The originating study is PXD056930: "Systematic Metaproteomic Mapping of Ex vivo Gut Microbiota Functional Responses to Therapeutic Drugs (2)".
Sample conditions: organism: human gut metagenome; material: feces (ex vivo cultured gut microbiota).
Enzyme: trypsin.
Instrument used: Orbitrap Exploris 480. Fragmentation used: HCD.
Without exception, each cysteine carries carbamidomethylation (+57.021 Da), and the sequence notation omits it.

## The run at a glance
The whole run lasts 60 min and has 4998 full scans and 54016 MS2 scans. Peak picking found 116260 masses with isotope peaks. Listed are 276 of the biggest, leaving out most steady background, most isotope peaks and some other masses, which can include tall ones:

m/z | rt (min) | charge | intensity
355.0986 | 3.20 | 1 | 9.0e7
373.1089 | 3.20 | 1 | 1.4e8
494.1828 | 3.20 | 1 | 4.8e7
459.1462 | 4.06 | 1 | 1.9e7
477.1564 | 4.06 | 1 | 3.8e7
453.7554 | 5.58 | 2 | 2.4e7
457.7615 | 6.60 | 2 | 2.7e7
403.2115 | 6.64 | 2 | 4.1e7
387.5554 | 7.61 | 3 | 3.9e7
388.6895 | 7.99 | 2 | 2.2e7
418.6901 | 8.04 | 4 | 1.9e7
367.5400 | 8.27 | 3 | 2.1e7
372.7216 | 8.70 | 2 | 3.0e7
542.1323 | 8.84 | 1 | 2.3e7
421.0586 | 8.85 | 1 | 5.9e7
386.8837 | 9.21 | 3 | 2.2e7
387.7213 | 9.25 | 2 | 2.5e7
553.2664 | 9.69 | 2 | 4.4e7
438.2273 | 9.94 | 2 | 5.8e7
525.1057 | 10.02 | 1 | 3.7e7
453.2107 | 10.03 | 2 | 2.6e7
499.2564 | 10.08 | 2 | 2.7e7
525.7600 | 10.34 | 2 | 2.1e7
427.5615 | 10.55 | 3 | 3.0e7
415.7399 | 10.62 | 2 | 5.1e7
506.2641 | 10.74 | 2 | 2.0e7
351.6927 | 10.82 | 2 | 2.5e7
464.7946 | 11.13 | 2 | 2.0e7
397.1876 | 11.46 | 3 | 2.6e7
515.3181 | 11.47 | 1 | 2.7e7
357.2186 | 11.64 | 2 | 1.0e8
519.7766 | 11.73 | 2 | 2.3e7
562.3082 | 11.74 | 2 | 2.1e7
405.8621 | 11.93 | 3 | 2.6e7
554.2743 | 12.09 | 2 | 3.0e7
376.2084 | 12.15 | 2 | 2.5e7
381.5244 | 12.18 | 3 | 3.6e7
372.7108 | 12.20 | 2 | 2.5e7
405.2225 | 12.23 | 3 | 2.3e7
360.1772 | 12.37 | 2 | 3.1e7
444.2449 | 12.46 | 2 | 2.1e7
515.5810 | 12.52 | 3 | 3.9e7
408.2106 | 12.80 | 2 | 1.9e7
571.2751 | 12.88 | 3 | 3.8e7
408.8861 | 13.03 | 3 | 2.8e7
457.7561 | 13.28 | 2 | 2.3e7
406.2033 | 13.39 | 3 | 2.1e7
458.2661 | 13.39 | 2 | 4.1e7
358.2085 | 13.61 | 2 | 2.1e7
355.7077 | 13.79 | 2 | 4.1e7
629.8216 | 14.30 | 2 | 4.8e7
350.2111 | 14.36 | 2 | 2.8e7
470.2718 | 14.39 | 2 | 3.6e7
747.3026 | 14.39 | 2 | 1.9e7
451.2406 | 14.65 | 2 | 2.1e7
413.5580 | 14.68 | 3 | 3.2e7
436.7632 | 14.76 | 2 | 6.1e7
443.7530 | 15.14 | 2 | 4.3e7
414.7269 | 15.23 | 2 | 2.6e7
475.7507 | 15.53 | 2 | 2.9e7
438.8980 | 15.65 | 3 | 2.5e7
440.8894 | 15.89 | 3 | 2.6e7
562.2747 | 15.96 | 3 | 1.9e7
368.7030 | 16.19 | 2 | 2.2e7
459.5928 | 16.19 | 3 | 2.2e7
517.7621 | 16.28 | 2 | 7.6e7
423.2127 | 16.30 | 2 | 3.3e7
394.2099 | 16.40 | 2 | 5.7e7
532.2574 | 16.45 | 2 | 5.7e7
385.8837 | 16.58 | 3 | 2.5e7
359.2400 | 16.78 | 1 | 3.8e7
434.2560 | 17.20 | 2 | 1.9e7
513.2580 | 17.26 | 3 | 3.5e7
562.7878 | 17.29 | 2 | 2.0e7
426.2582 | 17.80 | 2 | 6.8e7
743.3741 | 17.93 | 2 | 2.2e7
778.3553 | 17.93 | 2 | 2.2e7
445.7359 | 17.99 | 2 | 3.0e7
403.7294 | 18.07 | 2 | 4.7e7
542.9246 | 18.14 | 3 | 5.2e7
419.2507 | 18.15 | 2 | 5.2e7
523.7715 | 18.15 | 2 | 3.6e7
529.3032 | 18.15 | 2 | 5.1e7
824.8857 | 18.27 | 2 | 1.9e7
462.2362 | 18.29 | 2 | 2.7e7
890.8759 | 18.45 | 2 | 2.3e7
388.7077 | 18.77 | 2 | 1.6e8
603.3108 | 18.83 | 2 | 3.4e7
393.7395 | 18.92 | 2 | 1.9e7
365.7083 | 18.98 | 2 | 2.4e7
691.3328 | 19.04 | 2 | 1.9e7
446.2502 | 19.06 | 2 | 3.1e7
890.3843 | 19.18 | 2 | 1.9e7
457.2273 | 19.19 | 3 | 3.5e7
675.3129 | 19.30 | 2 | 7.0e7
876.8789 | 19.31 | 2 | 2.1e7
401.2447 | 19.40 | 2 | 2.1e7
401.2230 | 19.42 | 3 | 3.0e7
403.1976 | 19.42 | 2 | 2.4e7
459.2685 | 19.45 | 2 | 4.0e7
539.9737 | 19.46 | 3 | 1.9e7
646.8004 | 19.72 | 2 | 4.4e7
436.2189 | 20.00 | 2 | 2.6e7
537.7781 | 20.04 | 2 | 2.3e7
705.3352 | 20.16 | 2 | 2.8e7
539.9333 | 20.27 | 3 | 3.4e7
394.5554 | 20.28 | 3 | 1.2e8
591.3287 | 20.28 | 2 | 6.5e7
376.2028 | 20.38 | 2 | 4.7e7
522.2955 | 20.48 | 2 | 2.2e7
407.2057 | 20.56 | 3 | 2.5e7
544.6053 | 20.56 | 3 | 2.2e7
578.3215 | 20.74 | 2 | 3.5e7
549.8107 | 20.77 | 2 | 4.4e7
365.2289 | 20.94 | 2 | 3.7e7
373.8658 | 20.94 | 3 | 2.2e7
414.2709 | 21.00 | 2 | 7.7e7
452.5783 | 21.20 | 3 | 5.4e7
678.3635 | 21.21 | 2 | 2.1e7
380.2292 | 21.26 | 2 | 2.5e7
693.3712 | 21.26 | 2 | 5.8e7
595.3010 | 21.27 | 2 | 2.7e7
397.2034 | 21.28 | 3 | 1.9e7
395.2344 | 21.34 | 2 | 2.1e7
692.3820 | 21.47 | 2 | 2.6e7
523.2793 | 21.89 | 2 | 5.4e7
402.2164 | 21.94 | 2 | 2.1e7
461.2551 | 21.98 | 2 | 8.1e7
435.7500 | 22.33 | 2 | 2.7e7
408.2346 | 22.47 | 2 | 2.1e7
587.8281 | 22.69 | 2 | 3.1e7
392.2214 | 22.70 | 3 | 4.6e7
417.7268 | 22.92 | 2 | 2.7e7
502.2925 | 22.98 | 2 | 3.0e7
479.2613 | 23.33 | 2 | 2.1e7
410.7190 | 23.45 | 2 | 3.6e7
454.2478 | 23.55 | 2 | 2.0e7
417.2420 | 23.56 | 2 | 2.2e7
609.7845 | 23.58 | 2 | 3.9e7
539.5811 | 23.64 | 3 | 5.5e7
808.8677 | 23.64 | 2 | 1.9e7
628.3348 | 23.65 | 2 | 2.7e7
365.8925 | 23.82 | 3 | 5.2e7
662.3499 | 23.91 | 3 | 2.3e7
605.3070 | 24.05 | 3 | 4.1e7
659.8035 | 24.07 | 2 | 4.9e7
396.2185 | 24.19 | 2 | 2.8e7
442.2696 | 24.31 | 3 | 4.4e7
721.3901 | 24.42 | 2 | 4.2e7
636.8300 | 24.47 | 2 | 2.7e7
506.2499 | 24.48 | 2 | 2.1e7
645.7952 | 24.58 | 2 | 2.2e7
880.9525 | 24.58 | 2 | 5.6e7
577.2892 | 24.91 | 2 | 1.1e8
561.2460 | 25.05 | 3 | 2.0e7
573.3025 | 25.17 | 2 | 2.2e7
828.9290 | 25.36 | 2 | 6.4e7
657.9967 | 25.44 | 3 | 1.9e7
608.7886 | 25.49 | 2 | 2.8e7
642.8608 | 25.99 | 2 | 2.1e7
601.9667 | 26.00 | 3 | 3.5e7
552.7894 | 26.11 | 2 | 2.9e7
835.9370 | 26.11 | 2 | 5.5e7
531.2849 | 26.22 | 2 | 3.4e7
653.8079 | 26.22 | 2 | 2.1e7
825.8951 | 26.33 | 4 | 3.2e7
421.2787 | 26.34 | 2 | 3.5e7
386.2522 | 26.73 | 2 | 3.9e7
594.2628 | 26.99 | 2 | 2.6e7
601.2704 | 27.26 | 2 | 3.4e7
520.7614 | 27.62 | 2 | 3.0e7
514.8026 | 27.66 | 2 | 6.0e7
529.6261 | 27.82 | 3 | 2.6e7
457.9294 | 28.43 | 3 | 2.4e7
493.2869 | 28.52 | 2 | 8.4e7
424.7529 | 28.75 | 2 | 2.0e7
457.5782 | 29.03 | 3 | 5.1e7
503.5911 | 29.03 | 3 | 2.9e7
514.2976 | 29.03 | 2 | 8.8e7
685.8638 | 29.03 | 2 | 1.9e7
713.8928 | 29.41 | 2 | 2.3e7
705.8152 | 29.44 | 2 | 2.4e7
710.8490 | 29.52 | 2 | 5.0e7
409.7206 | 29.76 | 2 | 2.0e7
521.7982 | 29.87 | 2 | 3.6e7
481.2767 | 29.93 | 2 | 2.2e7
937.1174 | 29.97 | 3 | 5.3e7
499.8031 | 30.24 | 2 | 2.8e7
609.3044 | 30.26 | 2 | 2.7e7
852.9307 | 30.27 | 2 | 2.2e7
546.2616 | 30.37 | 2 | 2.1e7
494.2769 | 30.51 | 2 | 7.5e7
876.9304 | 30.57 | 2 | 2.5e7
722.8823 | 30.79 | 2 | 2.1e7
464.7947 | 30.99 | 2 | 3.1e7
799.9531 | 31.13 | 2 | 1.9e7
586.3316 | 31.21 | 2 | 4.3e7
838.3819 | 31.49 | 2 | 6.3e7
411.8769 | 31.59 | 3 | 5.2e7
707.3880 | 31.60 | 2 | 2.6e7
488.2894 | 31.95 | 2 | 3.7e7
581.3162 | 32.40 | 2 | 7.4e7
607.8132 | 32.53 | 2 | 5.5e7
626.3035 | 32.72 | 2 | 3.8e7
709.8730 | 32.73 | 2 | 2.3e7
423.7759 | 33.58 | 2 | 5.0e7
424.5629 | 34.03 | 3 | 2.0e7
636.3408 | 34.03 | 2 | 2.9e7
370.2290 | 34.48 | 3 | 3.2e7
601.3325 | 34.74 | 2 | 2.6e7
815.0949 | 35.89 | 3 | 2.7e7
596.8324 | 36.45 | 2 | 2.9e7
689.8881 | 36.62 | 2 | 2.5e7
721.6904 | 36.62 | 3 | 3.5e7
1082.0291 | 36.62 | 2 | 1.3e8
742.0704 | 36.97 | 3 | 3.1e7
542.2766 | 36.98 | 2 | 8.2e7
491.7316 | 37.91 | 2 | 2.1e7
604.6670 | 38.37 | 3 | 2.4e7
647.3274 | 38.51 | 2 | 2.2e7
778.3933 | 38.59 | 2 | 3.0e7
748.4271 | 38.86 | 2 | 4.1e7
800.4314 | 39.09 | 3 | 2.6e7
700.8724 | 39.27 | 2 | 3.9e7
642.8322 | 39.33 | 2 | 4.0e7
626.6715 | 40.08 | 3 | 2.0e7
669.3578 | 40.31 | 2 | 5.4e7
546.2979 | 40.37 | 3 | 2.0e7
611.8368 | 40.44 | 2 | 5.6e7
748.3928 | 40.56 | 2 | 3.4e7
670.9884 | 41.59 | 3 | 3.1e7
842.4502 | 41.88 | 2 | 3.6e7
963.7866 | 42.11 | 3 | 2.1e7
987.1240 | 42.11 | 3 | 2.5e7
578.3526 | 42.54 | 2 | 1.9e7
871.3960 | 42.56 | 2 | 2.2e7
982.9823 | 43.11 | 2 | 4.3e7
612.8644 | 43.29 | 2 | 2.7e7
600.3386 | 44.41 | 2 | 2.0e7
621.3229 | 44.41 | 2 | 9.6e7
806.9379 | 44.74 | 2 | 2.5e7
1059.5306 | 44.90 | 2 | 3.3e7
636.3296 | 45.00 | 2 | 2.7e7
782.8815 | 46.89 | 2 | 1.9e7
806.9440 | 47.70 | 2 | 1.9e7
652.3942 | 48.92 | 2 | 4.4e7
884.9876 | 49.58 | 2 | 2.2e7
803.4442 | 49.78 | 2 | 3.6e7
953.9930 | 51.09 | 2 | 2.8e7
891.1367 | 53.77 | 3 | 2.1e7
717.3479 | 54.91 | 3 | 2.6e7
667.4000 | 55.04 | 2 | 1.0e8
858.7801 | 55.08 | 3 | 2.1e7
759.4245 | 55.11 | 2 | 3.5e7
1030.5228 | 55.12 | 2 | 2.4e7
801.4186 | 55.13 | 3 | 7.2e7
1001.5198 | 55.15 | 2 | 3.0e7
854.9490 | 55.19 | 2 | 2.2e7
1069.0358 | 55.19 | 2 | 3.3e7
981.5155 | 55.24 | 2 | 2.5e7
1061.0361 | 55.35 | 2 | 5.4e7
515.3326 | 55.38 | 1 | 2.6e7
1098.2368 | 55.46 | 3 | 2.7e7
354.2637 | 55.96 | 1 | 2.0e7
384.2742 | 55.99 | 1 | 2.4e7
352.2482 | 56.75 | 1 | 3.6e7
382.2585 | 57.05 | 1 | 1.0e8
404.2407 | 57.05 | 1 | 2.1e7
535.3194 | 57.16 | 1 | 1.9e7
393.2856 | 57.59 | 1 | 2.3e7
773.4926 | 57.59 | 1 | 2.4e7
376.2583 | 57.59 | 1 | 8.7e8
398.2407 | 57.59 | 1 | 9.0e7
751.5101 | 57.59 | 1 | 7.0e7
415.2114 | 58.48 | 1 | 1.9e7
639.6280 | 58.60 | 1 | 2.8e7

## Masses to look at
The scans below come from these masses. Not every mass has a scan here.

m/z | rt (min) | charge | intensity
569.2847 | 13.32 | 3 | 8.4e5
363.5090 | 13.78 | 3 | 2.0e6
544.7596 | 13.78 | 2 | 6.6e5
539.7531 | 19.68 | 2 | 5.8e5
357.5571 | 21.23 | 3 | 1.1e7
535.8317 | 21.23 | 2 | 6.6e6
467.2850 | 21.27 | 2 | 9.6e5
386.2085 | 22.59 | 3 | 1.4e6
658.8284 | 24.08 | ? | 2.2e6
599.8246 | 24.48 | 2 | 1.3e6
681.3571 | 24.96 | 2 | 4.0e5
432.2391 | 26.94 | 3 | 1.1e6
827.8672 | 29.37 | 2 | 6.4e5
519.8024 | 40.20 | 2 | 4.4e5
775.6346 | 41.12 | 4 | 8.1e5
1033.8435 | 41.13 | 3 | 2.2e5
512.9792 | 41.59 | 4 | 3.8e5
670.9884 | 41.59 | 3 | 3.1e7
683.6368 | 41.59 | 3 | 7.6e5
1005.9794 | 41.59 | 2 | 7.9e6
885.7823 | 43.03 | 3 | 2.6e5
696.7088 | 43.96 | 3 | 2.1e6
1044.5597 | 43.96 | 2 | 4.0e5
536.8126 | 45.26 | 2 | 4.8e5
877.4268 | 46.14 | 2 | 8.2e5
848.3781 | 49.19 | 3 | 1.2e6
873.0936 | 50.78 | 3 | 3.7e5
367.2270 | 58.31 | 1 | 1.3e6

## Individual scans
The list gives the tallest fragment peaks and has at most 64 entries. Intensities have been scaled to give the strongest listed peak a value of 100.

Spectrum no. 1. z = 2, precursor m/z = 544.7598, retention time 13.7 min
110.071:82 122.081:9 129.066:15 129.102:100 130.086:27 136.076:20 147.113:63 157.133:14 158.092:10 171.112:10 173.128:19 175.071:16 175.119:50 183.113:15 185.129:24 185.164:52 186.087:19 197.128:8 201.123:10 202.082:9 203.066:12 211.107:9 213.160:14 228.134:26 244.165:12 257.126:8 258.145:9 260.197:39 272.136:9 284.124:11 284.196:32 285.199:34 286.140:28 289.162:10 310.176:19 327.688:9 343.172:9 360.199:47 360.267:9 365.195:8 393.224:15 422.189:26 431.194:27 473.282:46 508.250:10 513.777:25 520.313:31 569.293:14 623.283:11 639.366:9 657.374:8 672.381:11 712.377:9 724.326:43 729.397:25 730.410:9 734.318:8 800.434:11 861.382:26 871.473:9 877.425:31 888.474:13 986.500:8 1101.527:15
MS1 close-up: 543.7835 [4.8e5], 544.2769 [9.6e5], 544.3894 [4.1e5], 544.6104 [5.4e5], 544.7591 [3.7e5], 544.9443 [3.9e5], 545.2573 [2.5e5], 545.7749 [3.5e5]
Interpretation: GAVHTDDFAR
Confidence in the match: near certain
Peaks accounted for: 110.071: imm H, 129.066: b_2, 158.092: y_1-NH3, 175.119: y_1, 228.134: b_3, 365.195: b_4, 393.224: y_3, 422.189: b_8^2, 431.194: y_7^2, 508.250: y_4, 623.283: y_5, 724.326: y_6, 861.382: y_7

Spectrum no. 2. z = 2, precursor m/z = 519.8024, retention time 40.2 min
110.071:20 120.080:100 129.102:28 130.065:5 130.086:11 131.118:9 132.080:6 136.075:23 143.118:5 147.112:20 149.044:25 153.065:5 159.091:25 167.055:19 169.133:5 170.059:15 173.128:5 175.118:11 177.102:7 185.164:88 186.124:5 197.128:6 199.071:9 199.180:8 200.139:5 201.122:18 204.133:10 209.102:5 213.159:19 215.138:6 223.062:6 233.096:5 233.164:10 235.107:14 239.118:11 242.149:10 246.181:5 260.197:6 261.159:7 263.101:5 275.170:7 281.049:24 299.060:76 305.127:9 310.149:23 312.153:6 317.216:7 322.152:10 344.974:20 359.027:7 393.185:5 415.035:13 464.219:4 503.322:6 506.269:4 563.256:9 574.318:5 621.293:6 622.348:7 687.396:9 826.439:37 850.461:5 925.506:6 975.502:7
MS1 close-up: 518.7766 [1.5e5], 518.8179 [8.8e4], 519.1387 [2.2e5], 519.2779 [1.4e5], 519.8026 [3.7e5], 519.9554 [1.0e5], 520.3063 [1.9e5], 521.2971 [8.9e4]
Interpretation: LVGFGTFAVK
Confidence in the match: near certain
Peaks accounted for: 120.080: imm F, 129.102: y_1-H2O, 130.086: y_1-NH3, 147.112: y_1, 185.164: a_2, 213.159: b_2, 246.181: y_2, 317.216: y_3, 622.348: y_6, 826.439: y_8, 925.506: y_9

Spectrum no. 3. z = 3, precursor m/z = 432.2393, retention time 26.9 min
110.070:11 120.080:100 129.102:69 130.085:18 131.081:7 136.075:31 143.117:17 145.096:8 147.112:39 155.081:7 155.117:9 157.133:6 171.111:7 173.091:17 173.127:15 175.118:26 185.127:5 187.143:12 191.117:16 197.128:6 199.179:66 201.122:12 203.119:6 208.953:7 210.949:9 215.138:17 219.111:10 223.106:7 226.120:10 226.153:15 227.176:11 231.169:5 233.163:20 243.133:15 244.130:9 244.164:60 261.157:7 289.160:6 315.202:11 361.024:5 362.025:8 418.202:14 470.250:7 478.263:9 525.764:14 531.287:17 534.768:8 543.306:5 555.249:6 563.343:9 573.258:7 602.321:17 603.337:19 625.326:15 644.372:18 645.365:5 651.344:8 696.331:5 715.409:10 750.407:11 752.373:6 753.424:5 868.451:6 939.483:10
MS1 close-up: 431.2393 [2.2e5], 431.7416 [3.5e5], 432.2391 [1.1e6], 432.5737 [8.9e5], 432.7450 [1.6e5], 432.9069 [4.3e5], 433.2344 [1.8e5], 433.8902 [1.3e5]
Interpretation: LIEADKFYAPK
Confidence in the match: near certain
Peaks accounted for: 120.080: imm F, 129.102: y_1-H2O, 130.085: y_1-NH3, 136.075: imm Y, 147.112: y_1, 199.179: a_2, 215.138: internal IE-CO, 226.153: y_2-H2O, 227.176: b_2, 243.133: internal IE, 244.164: y_2, 315.202: y_3, 470.250: y_8^2, 478.263: y_4, 525.764: y_9-H2O^2, 534.768: y_9^2, 625.326: y_5, 753.424: y_6, 868.451: y_7, 939.483: y_8

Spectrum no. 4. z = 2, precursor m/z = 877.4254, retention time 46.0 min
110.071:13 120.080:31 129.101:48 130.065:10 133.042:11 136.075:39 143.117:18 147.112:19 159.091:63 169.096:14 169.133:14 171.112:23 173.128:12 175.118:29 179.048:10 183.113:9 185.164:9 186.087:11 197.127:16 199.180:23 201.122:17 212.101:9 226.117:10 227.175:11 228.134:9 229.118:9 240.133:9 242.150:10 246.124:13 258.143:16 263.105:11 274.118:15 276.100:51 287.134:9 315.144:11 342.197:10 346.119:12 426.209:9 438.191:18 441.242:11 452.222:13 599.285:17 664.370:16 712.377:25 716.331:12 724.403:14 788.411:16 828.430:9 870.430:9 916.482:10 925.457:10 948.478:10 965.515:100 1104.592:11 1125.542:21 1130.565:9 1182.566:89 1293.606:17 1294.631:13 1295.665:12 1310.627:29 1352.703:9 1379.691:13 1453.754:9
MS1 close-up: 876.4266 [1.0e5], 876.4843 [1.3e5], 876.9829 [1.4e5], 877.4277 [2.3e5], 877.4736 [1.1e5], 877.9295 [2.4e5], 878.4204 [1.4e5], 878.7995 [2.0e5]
Interpretation: GLSWQGCPGVLFYNR
Confidence in the match: near certain
Peaks accounted for: 120.080: imm F, 133.042: imm C(cam), 136.075: imm Y, 143.117: a_2, 159.091: imm W, 171.112: b_2, 173.128: internal LS-CO, 175.118: y_1, 183.113: internal LS-H2O, 186.087: internal QG, 201.122: internal LS, 240.133: b_3-H2O, 246.124: internal SW-CO, 258.143: b_3, 274.118: internal SW, 315.144: internal WQ, 426.209: b_4-H2O, 452.222: y_3, 599.285: y_4, 712.377: y_5, 948.478: y_8-NH3, 965.515: y_8, 1125.542: y_9, 1182.566: y_10, 1293.606: y_11-NH3, 1310.627: y_11

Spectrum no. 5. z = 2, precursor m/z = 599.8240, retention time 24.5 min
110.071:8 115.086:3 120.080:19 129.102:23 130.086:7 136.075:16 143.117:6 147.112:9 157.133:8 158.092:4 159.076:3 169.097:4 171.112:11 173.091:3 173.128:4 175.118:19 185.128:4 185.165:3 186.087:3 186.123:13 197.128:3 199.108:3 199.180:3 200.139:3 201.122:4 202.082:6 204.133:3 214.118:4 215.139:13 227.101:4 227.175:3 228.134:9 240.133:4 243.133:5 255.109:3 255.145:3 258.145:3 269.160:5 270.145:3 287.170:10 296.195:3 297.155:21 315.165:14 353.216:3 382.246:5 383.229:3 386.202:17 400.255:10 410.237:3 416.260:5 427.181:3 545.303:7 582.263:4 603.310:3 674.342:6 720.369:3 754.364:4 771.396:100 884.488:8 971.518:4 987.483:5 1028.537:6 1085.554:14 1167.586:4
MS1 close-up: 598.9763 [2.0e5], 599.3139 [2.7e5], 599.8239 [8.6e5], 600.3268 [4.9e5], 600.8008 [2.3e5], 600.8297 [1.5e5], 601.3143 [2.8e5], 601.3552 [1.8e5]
Interpretation: LGGSLPEEAVAR
Confidence in the match: near certain
Peaks accounted for: 143.117: a_2, 158.092: y_1-NH3, 171.112: b_2, 173.128: internal SL-CO, 175.118: y_1, 199.108: internal PE-CO, 200.139: a_3, 201.122: internal SL, 202.082: internal GGS, 227.101: internal PE, 228.134: b_3, 240.133: internal GSL-H2O, 258.145: internal GSL, 287.170: a_4, 297.155: b_4-H2O, 315.165: b_4, 386.202: y_7^2, 410.237: b_5-H2O, 416.260: y_4, 427.181: internal PEEA, 545.303: y_5, 674.342: y_6, 754.364: y_7-NH3, 771.396: y_7, 884.488: y_8, 971.518: y_9, 1028.537: y_10, 1085.554: y_11

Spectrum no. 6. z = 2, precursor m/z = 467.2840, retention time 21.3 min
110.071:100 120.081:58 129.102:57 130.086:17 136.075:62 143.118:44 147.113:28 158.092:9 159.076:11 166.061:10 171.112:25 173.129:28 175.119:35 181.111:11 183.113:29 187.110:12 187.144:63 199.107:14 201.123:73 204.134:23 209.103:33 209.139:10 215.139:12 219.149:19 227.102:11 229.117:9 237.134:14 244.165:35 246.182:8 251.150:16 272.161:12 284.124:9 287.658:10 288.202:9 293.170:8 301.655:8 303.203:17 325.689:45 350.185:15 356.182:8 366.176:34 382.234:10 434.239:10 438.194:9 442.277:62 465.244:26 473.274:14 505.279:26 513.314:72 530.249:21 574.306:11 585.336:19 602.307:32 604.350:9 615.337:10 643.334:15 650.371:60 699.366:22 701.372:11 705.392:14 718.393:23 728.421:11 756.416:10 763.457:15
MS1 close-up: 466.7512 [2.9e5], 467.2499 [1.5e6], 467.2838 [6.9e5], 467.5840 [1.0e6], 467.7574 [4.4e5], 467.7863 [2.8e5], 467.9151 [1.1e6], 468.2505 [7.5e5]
Interpretation: GIIHAPIGR
Confidence in the match: near certain
Peaks accounted for: 110.071: imm H, 143.118: a_2, 158.092: y_1-NH3, 171.112: b_2, 175.119: y_1, 325.689: y_6^2, 382.234: y_7^2, 442.277: y_4, 513.314: y_5, 650.371: y_6, 763.457: y_7

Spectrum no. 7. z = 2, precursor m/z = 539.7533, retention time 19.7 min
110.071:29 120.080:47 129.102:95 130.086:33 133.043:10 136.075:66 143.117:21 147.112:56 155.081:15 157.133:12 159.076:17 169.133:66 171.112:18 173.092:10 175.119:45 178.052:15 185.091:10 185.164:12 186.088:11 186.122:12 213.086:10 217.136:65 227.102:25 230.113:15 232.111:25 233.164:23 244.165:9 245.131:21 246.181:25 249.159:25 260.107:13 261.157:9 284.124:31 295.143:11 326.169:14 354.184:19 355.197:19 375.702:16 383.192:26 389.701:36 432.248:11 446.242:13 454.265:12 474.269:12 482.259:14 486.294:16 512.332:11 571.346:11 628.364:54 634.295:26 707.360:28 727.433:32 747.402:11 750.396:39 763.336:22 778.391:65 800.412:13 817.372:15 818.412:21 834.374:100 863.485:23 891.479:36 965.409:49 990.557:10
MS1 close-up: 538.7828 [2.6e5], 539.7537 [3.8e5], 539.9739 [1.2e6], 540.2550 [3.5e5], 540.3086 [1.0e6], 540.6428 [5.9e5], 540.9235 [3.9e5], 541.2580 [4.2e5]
Interpretation: IMAECGLER
Confidence in the match: near certain
Peaks accounted for: 133.043: imm C(cam), 175.119: y_1, 217.136: a_2, 245.131: b_2, 474.269: y_4, 634.295: y_5, 763.336: y_6, 834.374: y_7, 965.409: y_8
Likely interfering peptide: THRPTGGALVGPEVVK (3+), giving 147.112: y_1, 246.181: y_2, 571.346: y_5, 628.364: y_6, 707.360: b_7, 727.433: y_7, 778.391: b_8, 891.479: b_9

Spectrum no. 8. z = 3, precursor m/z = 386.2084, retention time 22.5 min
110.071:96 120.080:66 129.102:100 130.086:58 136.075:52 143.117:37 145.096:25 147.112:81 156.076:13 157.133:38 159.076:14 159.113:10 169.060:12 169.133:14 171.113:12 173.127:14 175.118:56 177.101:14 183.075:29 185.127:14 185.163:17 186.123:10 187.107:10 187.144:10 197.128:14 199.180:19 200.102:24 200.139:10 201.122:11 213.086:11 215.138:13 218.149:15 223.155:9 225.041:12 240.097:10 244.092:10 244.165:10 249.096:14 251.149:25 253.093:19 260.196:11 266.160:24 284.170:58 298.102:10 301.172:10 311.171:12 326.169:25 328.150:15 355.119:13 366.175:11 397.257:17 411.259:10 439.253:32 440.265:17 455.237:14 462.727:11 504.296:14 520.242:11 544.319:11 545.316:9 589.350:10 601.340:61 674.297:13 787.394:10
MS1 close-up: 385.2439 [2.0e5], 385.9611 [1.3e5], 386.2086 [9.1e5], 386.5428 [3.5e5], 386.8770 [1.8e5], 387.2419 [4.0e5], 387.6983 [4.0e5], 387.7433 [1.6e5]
Interpretation: no peptide assigned

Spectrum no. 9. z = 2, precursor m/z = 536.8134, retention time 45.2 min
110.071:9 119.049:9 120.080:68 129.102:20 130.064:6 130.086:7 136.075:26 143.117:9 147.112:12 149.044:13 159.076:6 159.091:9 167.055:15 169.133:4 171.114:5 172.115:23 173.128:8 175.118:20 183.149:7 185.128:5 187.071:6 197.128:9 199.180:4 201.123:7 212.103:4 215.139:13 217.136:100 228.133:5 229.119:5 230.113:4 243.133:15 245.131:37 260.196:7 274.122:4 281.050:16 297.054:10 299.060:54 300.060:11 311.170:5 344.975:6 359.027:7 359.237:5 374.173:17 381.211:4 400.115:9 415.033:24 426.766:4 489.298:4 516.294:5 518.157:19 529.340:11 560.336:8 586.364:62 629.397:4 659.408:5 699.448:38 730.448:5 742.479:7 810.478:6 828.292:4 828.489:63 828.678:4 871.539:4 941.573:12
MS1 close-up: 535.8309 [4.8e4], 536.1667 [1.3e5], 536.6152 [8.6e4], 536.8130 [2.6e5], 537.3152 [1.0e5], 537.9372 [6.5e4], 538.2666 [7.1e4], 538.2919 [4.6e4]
Interpretation: MLELGGLLAR
Confidence in the match: near certain
Peaks accounted for: 175.118: y_1, 217.136: a_2, 228.133: internal LGG, 245.131: b_2, 359.237: y_3, 374.173: b_3, 529.340: y_5, 586.364: y_6, 699.448: y_7, 810.478: y_8-H2O, 828.489: y_8, 941.573: y_9

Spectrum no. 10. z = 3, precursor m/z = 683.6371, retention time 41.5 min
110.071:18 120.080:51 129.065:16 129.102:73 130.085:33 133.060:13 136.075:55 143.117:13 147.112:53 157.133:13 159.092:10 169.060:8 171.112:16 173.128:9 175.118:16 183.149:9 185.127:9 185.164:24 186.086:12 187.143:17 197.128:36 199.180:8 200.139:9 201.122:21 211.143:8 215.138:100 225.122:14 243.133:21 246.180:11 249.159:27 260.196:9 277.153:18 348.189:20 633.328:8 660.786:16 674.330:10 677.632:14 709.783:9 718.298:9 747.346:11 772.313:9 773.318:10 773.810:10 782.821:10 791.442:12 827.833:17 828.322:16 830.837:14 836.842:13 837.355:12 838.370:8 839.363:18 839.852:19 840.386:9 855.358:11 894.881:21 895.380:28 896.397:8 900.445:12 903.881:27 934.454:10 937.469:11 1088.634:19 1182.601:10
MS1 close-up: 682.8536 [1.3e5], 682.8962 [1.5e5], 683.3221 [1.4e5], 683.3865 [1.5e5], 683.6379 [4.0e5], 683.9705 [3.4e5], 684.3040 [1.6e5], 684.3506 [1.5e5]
Interpretation: EIELEDKFENMGAQMVK plus a calcium ion in place of two protons (+37.947 Da), site not determined
Confidence in the match: very likely
Peaks accounted for: 120.080: imm F, 129.065: internal GA, 129.102: y_1-H2O, 130.085: y_1-NH3, 147.112: y_1, 215.138: a_2, 225.122: b_2-H2O, 243.133: b_2, 246.180: y_2, 633.328: y_6, 660.786: y_11^2, 677.632: prec-H2O^3, 709.783: y_12-NH3^2, 718.298: y_12^2, 747.346: y_7-NH3, 773.810: y_13-H2O^2, 782.821: y_13^2, 827.833: b_14-H2O^2, 828.322: b_14-NH3^2, 836.842: b_14^2, 839.363: y_14^2, 840.386: b_7-NH3, 894.881: y_15-H2O^2, 895.380: y_15-NH3^2, 903.881: y_15^2

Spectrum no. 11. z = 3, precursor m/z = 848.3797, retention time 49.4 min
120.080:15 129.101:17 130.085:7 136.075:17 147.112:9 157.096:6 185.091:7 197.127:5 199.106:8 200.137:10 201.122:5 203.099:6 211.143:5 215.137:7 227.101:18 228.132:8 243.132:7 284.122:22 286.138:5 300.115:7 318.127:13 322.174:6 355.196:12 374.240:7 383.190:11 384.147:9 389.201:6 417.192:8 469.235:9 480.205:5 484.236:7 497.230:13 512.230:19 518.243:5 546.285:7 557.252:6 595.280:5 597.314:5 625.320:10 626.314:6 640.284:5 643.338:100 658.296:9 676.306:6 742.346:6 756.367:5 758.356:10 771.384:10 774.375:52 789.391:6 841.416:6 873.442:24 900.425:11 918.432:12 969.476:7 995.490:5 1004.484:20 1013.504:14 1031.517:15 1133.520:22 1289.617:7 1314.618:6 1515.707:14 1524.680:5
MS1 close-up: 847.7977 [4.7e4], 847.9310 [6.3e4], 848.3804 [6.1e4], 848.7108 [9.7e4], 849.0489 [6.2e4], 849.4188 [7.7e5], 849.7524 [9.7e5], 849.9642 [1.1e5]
Interpretation: NISPDDFETPEEAEQFVQEYR
Confidence in the match: very likely
Peaks accounted for: 120.080: imm F, 136.075: imm Y, 200.137: a_2, 228.132: b_2, 595.280: y_4, 841.416: y_6, 969.476: y_7, 1524.680: y_12

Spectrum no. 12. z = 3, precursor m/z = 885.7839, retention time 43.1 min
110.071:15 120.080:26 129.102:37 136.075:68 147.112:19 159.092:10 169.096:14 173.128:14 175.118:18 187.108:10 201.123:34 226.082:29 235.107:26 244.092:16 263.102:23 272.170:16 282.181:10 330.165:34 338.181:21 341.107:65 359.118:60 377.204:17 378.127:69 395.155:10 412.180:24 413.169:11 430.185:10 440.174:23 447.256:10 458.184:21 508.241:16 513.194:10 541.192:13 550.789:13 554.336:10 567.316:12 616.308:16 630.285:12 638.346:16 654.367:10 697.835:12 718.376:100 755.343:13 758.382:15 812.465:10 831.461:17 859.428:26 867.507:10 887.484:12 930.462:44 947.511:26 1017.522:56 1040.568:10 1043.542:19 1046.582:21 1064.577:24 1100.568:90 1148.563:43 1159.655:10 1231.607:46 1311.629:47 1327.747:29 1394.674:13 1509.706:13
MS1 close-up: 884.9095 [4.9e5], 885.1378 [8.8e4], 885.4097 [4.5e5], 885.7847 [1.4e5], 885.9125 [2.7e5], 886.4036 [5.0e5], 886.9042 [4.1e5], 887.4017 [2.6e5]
Interpretation: KLEDVIGPSMQGGDYPDVVHLATGR via the M+1 peak
Confidence in the match: toss-up
Peaks accounted for: 110.071: imm H, 136.075: imm Y, 175.118: y_1, 567.316: b_5-H2O, 654.367: y_6, 1046.582: y_10-H2O, 1064.577: y_10, 1231.607: b_24-H2O^2

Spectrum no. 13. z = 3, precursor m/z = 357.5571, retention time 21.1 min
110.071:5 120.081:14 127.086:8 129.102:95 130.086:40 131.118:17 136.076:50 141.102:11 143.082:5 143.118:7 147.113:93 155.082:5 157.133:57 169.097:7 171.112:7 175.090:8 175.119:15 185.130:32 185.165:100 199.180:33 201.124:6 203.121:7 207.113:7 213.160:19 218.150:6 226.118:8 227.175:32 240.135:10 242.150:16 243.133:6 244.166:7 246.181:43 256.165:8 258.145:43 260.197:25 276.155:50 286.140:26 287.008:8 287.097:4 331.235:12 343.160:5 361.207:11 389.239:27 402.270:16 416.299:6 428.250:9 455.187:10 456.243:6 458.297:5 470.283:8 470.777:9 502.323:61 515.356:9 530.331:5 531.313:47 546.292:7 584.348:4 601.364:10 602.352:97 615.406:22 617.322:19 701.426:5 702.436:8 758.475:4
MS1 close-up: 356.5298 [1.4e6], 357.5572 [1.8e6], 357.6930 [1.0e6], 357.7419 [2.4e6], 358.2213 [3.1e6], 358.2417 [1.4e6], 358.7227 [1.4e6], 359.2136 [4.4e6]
Interpretation: LQADKIAALK
Confidence in the match: near certain
Peaks accounted for: 129.102: y_1-H2O, 130.086: y_1-NH3, 147.113: y_1, 242.150: b_2, 260.197: y_2, 331.235: y_3, 402.270: y_4, 470.283: y_9-H2O^2, 470.777: y_9-NH3^2, 515.356: y_5, 758.475: y_7

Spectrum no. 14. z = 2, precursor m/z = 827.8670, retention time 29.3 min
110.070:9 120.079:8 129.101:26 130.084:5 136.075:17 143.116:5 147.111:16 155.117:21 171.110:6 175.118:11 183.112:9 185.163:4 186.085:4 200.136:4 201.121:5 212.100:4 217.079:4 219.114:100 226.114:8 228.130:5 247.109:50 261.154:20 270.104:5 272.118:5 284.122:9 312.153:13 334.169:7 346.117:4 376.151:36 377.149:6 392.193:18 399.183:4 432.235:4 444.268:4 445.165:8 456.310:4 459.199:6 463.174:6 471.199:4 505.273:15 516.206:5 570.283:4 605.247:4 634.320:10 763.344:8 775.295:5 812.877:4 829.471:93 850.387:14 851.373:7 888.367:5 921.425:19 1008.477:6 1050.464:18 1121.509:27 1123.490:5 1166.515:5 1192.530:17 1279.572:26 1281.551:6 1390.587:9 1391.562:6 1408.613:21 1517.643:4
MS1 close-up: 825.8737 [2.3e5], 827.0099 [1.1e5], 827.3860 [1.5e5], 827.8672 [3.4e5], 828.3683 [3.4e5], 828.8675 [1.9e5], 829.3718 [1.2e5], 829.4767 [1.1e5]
Interpretation: M(ox)VESAAEASEELMNK
Confidence in the match: near certain
Peaks accounted for: 129.101: y_1-H2O, 130.084: y_1-NH3, 147.111: y_1, 183.112: b_2-CH4SO, 217.079: internal ES, 219.114: a_2, 247.109: b_2, 261.154: y_2, 312.153: b_3-CH4SO, 376.151: b_3, 392.193: y_3, 399.183: b_4-CH4SO, 445.165: b_4-H2O, 505.273: y_4, 516.206: b_5-H2O, 605.247: b_6, 634.320: y_5, 850.387: y_7, 921.425: y_8, 1050.464: y_9, 1121.509: y_10, 1192.530: y_11, 1279.572: y_12, 1390.587: y_13-H2O, 1408.613: y_13

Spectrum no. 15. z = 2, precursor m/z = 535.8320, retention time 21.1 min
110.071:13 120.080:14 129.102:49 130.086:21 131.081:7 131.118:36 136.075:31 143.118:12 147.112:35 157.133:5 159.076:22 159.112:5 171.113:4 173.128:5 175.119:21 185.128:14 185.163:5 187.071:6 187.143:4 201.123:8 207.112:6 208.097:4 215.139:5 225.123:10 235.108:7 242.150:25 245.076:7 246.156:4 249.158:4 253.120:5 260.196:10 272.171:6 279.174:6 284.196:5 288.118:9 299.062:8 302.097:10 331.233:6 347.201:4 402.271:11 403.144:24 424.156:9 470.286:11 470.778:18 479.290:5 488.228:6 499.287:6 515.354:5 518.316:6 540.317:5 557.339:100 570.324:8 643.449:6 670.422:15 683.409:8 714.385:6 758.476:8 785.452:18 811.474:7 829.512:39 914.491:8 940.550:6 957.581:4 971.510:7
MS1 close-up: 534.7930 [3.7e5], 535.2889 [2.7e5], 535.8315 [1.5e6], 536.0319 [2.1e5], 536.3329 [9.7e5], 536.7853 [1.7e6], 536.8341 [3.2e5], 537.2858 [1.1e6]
Same neutral mass as scan 13, at another charge and at about the same time. Shared peaks include that scan's b_2, y_1, y_2, y_3, y_4, y_5 and y_7.
Interpretation: LQADKIAALK
Confidence in the match: near certain
Peaks accounted for: 129.102: y_1-H2O, 130.086: y_1-NH3, 147.112: y_1, 225.123: b_2-NH3, 242.150: b_2, 260.196: y_2, 331.233: y_3, 402.271: y_4, 470.286: y_9-H2O^2, 470.778: y_9-NH3^2, 479.290: y_9^2, 515.354: y_5, 643.449: y_6, 758.476: y_7, 811.474: b_8, 829.512: y_8, 940.550: y_9-NH3
Likely interfering peptide: TGEDIPITAR (2+), giving 159.076: b_2, 175.119: y_1, 246.156: y_2, 288.118: b_3, 347.201: y_3, 403.144: b_4, 557.339: y_5, 670.422: y_6, 785.452: y_7, 914.491: y_8, 971.510: y_9

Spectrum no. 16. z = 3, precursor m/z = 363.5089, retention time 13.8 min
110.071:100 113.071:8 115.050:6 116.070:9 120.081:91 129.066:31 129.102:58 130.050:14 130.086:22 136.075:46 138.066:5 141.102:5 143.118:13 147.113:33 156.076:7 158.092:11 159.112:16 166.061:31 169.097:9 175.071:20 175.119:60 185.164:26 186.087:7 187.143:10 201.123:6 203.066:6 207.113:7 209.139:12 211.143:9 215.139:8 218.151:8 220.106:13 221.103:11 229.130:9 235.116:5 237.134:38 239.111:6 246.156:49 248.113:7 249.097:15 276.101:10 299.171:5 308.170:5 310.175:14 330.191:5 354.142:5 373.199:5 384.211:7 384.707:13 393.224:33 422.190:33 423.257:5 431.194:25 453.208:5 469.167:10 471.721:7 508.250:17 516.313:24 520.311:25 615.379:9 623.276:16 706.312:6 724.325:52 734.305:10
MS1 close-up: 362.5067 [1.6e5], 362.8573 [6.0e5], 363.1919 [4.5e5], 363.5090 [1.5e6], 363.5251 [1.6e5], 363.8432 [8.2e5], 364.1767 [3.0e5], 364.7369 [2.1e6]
Same neutral mass as scan 1, in a different charge state and at about the same time. The peaks in common include scan 1's b_2, y_1, y_3, y_4, y_5, y_6 and y_7^2.
Interpretation: GAVHTDDFAR
Confidence in the match: near certain
Peaks accounted for: 110.071: imm H, 120.081: imm F, 129.066: b_2, 158.092: y_1-NH3, 175.119: y_1, 209.139: internal VH-CO, 221.103: internal HT-H2O, 229.130: y_2-NH3, 237.134: internal VH, 239.111: internal HT, 246.156: y_2, 308.170: internal AVH, 354.142: internal HTD, 393.224: y_3, 431.194: y_7^2, 453.208: internal VHTD, 469.167: internal HTDD, 471.721: y_8-H2O^2, 508.250: y_4, 623.276: y_5, 706.312: y_6-H2O, 724.325: y_6

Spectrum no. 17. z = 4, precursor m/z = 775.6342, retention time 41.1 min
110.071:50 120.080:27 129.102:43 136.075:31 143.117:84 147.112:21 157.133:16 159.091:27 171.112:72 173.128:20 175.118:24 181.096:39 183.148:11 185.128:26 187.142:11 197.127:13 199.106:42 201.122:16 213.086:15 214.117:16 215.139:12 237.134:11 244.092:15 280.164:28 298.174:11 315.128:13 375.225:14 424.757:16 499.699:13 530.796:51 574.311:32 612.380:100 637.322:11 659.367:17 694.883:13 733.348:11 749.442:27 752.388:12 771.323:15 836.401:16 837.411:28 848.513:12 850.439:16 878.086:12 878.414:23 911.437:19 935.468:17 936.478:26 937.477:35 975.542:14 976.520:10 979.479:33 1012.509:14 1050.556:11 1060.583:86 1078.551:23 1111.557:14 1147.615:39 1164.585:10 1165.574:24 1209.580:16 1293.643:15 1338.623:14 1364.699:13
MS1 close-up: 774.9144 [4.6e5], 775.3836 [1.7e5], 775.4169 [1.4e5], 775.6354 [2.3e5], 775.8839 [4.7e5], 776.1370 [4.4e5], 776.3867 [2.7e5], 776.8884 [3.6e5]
Interpretation: AVPTVGWCCHLDTVDAGLSPDVHPQVIR
Confidence in the match: very likely
Peaks accounted for: 110.071: imm H, 143.117: a_2, 159.091: imm W, 171.112: b_2, 173.128: internal TV-CO, 175.118: y_1, 181.096: internal PT-H2O, 197.127: internal VP, 199.106: internal PT, 201.122: internal TV, 213.086: internal PD, 237.134: internal VH, 244.092: internal DAG, 280.164: internal VPT-H2O, 298.174: internal VPT, 375.225: y_6^2, 424.757: y_7^2, 530.796: y_9^2, 574.311: y_10^2, 612.380: y_5, 659.367: y_12^2, 694.883: y_13^2, 749.442: y_6, 752.388: y_14^2, 848.513: y_7, 878.086: y_23^3, 878.414: y_23^3 iso1, 1060.583: y_9, 1147.615: y_10

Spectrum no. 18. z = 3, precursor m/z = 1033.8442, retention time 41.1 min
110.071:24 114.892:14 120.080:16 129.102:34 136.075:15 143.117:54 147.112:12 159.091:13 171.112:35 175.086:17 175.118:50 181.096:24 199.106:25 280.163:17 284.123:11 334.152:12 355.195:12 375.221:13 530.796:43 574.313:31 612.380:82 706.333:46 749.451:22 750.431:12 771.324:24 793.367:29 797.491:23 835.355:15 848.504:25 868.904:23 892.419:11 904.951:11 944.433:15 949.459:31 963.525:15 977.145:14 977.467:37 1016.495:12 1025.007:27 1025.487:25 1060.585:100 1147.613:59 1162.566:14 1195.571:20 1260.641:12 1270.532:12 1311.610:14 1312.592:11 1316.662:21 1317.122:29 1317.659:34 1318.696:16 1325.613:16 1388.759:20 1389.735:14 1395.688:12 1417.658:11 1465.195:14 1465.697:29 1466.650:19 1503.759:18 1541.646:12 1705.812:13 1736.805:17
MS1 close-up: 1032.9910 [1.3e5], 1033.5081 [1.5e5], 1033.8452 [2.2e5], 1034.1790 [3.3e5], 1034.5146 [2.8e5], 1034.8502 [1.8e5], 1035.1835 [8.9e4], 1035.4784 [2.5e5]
The same neutral mass as scan 17, in a different charge state and at about the same time. Recurring here: that scan's y_1, y_5, y_6^2, y_7, y_9, y_9^2, y_10 and y_10^2.
Interpretation: AVPTVGWCCHLDTVDAGLSPDVHPQVIR
Confidence in the match: very likely
Peaks accounted for: 110.071: imm H, 143.117: a_2, 159.091: imm W, 171.112: b_2, 175.118: y_1, 355.195: internal PTVG, 375.221: y_6^2, 530.796: y_9^2, 574.313: y_10^2, 612.380: y_5, 848.504: y_7, 963.525: y_8, 1060.585: y_9, 1147.613: y_10, 1388.759: y_13, 1465.195: y_26^2, 1465.697: y_26^2 iso1

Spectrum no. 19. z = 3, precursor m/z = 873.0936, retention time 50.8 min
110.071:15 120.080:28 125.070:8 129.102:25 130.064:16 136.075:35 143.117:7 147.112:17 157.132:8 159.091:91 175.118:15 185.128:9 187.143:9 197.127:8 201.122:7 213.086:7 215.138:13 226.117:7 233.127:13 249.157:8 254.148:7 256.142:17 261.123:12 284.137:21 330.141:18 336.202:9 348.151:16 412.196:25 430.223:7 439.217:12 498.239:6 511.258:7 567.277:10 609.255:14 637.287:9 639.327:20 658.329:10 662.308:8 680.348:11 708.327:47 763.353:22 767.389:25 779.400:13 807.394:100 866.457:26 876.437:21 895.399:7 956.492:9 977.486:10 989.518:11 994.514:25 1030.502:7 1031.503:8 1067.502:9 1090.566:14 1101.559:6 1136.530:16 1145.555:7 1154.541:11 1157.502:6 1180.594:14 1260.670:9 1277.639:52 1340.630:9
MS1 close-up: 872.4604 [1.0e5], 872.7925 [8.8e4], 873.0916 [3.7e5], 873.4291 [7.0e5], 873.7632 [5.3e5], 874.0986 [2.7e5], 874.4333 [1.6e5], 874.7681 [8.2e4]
Interpretation: VHFNPDNAFDAEGLTLLTQETER
Confidence in the match: very likely
Peaks accounted for: 110.071: imm H, 120.080: imm F, 175.118: y_1, 498.239: b_4, 662.308: y_5, 763.353: y_6, 876.437: y_7, 895.399: b_8, 989.518: y_8, 1090.566: y_9, 1157.502: b_10, 1260.670: y_11
Likely interfering peptide: VVHGEDAVPYSWPWQVSLQYEK (3+), giving 147.112: y_1, 336.202: b_3, 439.217: y_3, 567.277: y_4, 637.287: b_6, 708.327: b_7, 767.389: y_6, 807.394: b_8, 866.457: y_7, 994.514: y_8, 1067.502: b_10, 1154.541: b_11, 1180.594: y_9, 1277.639: y_10

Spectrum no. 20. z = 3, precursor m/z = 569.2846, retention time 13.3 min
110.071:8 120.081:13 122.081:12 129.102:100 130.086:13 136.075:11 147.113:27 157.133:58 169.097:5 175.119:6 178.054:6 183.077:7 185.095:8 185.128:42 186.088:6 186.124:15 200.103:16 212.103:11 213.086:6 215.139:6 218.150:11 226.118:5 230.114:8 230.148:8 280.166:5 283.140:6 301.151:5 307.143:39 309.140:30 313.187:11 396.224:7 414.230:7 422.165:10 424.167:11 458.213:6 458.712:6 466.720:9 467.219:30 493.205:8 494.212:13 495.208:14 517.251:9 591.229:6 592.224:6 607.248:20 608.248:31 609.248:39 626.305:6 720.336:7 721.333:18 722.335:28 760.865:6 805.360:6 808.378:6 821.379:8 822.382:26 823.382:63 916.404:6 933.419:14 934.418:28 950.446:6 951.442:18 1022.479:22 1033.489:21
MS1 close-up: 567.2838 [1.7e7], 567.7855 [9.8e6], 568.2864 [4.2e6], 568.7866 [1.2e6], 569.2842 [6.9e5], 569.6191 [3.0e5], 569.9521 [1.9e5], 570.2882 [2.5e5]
Interpretation: GKEETKPQEAGDAFAK
Confidence in the match: very likely
Peaks accounted for: 120.081: imm F, 129.102: y_1-H2O, 130.086: y_1-NH3, 147.113: y_1, 169.097: b_2-NH3, 186.124: b_2, 218.150: y_2, 517.251: y_10^2, 760.865: y_14^2, 808.378: y_8, 1033.489: y_10

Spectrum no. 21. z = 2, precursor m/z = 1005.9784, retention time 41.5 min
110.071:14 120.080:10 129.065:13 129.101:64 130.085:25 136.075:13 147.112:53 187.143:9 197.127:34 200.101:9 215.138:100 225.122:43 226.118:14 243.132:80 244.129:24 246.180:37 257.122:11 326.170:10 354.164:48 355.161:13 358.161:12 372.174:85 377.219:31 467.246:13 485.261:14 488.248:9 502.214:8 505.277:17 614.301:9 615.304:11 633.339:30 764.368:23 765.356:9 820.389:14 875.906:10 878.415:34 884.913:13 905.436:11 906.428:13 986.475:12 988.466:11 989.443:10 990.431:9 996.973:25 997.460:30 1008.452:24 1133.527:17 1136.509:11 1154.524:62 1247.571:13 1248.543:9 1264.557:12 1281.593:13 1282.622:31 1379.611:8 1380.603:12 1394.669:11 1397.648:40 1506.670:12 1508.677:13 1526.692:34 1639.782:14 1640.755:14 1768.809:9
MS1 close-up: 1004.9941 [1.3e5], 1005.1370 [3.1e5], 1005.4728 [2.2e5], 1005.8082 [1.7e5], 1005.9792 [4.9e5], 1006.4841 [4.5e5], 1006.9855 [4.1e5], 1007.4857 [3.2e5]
Compared with scan 10, the neutral mass is about 37.95 Da lighter. Recurring here: scan 10's b_2, y_1, y_2 and y_6. Shifted by that mass, divided by the ion's charge: scan 10's y_14^2 to 820.389, y_15^2 to 884.913.
Interpretation: EIELEDKFENMGAQMVK
Confidence in the match: near certain
Peaks accounted for: 120.080: imm F, 129.065: internal GA, 129.101: y_1-H2O, 130.085: y_1-NH3, 147.112: y_1, 200.101: internal AQ, 215.138: a_2, 225.122: b_2-H2O, 243.132: b_2, 244.129: internal DK, 246.180: y_2, 257.122: internal GAQ, 354.164: b_3-H2O, 358.161: internal LED, 372.174: b_3, 377.219: y_3, 467.246: b_4-H2O, 485.261: b_4, 488.248: y_4-NH3, 505.277: y_4, 614.301: b_5, 633.339: y_6, 764.368: y_7, 820.389: y_14^2, 875.906: y_15-H2O^2, 878.415: y_8, 884.913: y_15^2, 986.475: b_8-H2O, 989.443: y_9-H2O, 990.431: y_9-NH3, 996.973: prec-H2O^2, 997.460: prec-NH3^2, 1133.527: b_9, 1136.509: y_10-H2O, 1154.524: y_10, 1247.571: b_10, 1282.622: y_11, 1397.648: y_12, 1506.670: b_13, 1508.677: y_13-H2O, 1526.692: y_13, 1639.782: y_14, 1768.809: y_15

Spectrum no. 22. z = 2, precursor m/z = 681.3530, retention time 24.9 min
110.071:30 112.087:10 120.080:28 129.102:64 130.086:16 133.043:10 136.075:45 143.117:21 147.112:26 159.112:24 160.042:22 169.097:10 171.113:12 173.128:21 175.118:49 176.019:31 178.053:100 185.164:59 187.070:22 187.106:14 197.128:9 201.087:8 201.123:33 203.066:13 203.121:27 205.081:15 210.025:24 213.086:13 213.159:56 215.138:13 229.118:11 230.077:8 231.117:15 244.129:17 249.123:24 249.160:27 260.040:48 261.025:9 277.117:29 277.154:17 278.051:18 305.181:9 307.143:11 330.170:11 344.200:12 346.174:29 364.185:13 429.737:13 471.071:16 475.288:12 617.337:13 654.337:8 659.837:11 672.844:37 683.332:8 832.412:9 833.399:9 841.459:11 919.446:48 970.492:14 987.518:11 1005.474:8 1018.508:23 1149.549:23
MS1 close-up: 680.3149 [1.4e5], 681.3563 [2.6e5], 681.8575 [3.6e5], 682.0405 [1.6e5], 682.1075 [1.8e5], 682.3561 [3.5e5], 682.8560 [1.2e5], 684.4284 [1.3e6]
Interpretation: LVMVSNQDGLGTK
Confidence in the match: very likely
Peaks accounted for: 129.102: y_1-H2O, 130.086: y_1-NH3, 147.112: y_1, 185.164: a_2, 213.159: b_2, 305.181: y_3, 344.200: b_3, 475.288: y_5, 672.844: prec-NH3^2, 832.412: y_8, 919.446: y_9, 1018.508: y_10, 1149.549: y_11

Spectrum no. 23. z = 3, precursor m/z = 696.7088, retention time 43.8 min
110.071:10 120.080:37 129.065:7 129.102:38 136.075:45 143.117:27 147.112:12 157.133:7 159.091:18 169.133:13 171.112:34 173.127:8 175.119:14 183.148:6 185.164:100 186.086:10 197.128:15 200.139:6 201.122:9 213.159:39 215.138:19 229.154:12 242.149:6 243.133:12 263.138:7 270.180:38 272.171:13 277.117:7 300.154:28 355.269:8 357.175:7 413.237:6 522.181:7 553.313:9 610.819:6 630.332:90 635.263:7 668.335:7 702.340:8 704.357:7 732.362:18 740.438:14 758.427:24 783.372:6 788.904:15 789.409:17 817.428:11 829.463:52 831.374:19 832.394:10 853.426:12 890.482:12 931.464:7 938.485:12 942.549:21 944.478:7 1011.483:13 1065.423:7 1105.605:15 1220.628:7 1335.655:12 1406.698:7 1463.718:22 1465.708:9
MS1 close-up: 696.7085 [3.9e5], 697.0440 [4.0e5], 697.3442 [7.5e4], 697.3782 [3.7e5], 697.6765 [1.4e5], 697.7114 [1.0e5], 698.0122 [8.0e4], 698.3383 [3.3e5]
Interpretation: IVGLELGADDYIAKPFNPR
Confidence in the match: near certain
Peaks accounted for: 120.080: imm F, 129.065: internal GA, 136.075: imm Y, 143.117: internal GL-CO, 171.112: internal GL, 175.119: y_1, 185.164: a_2, 200.139: internal AK, 213.159: b_2, 215.138: internal LE-CO, 242.149: internal LGA, 243.133: internal LE, 270.180: b_3, 272.171: y_2, 300.154: internal GLE, 357.175: internal LGAD, 413.237: internal GLEL, 553.313: y_9^2, 610.819: y_10^2, 630.332: y_5, 668.335: y_11^2, 732.362: y_13^2, 758.427: y_6, 788.904: y_14^2, 789.409: y_14^2 iso1, 829.463: y_7, 853.426: y_15^2, 938.485: y_17^2, 942.549: y_8, 1105.605: y_9, 1220.628: y_10, 1335.655: y_11, 1406.698: y_12, 1463.718: y_13

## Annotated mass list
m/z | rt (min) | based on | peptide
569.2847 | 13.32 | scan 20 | GKEETKPQEAGDAFAK
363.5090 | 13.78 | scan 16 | GAVHTDDFAR
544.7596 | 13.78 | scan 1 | GAVHTDDFAR
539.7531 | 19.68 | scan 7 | IMAECGLER
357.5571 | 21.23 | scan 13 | LQADKIAALK
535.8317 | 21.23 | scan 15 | LQADKIAALK
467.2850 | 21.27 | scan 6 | GIIHAPIGR
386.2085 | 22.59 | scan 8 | unknown
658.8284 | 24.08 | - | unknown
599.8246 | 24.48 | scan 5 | LGGSLPEEAVAR
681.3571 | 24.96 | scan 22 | LVMVSNQDGLGTK
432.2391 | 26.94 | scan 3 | LIEADKFYAPK
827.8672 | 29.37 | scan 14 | M(ox)VESAAEASEELMNK
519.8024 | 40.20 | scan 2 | LVGFGTFAVK
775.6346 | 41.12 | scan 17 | AVPTVGWCCHLDTVDAGLSPDVHPQVIR
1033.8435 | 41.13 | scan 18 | AVPTVGWCCHLDTVDAGLSPDVHPQVIR
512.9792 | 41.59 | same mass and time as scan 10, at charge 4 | EIELEDKFENMGAQMVK plus a calcium ion in place of two protons (+37.947 Da), site not determined
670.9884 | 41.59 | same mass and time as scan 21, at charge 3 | EIELEDKFENMGAQMVK
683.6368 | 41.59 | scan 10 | EIELEDKFENMGAQMVK and a calcium ion in place of two protons (+37.947 Da), position not fixed by the fragments
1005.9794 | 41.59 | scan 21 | EIELEDKFENMGAQMVK
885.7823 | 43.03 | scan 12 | KLEDVIGPSMQGGDYPDVVHLATGR via the M+1 peak (uncertain)
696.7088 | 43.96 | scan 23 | IVGLELGADDYIAKPFNPR
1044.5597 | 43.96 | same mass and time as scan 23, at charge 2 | IVGLELGADDYIAKPFNPR
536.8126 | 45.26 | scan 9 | MLELGGLLAR
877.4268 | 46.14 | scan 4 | GLSWQGCPGVLFYNR
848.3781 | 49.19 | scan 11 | NISPDDFETPEEAEQFVQEYR
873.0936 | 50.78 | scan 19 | VHFNPDNAFDAEGLTLLTQETER
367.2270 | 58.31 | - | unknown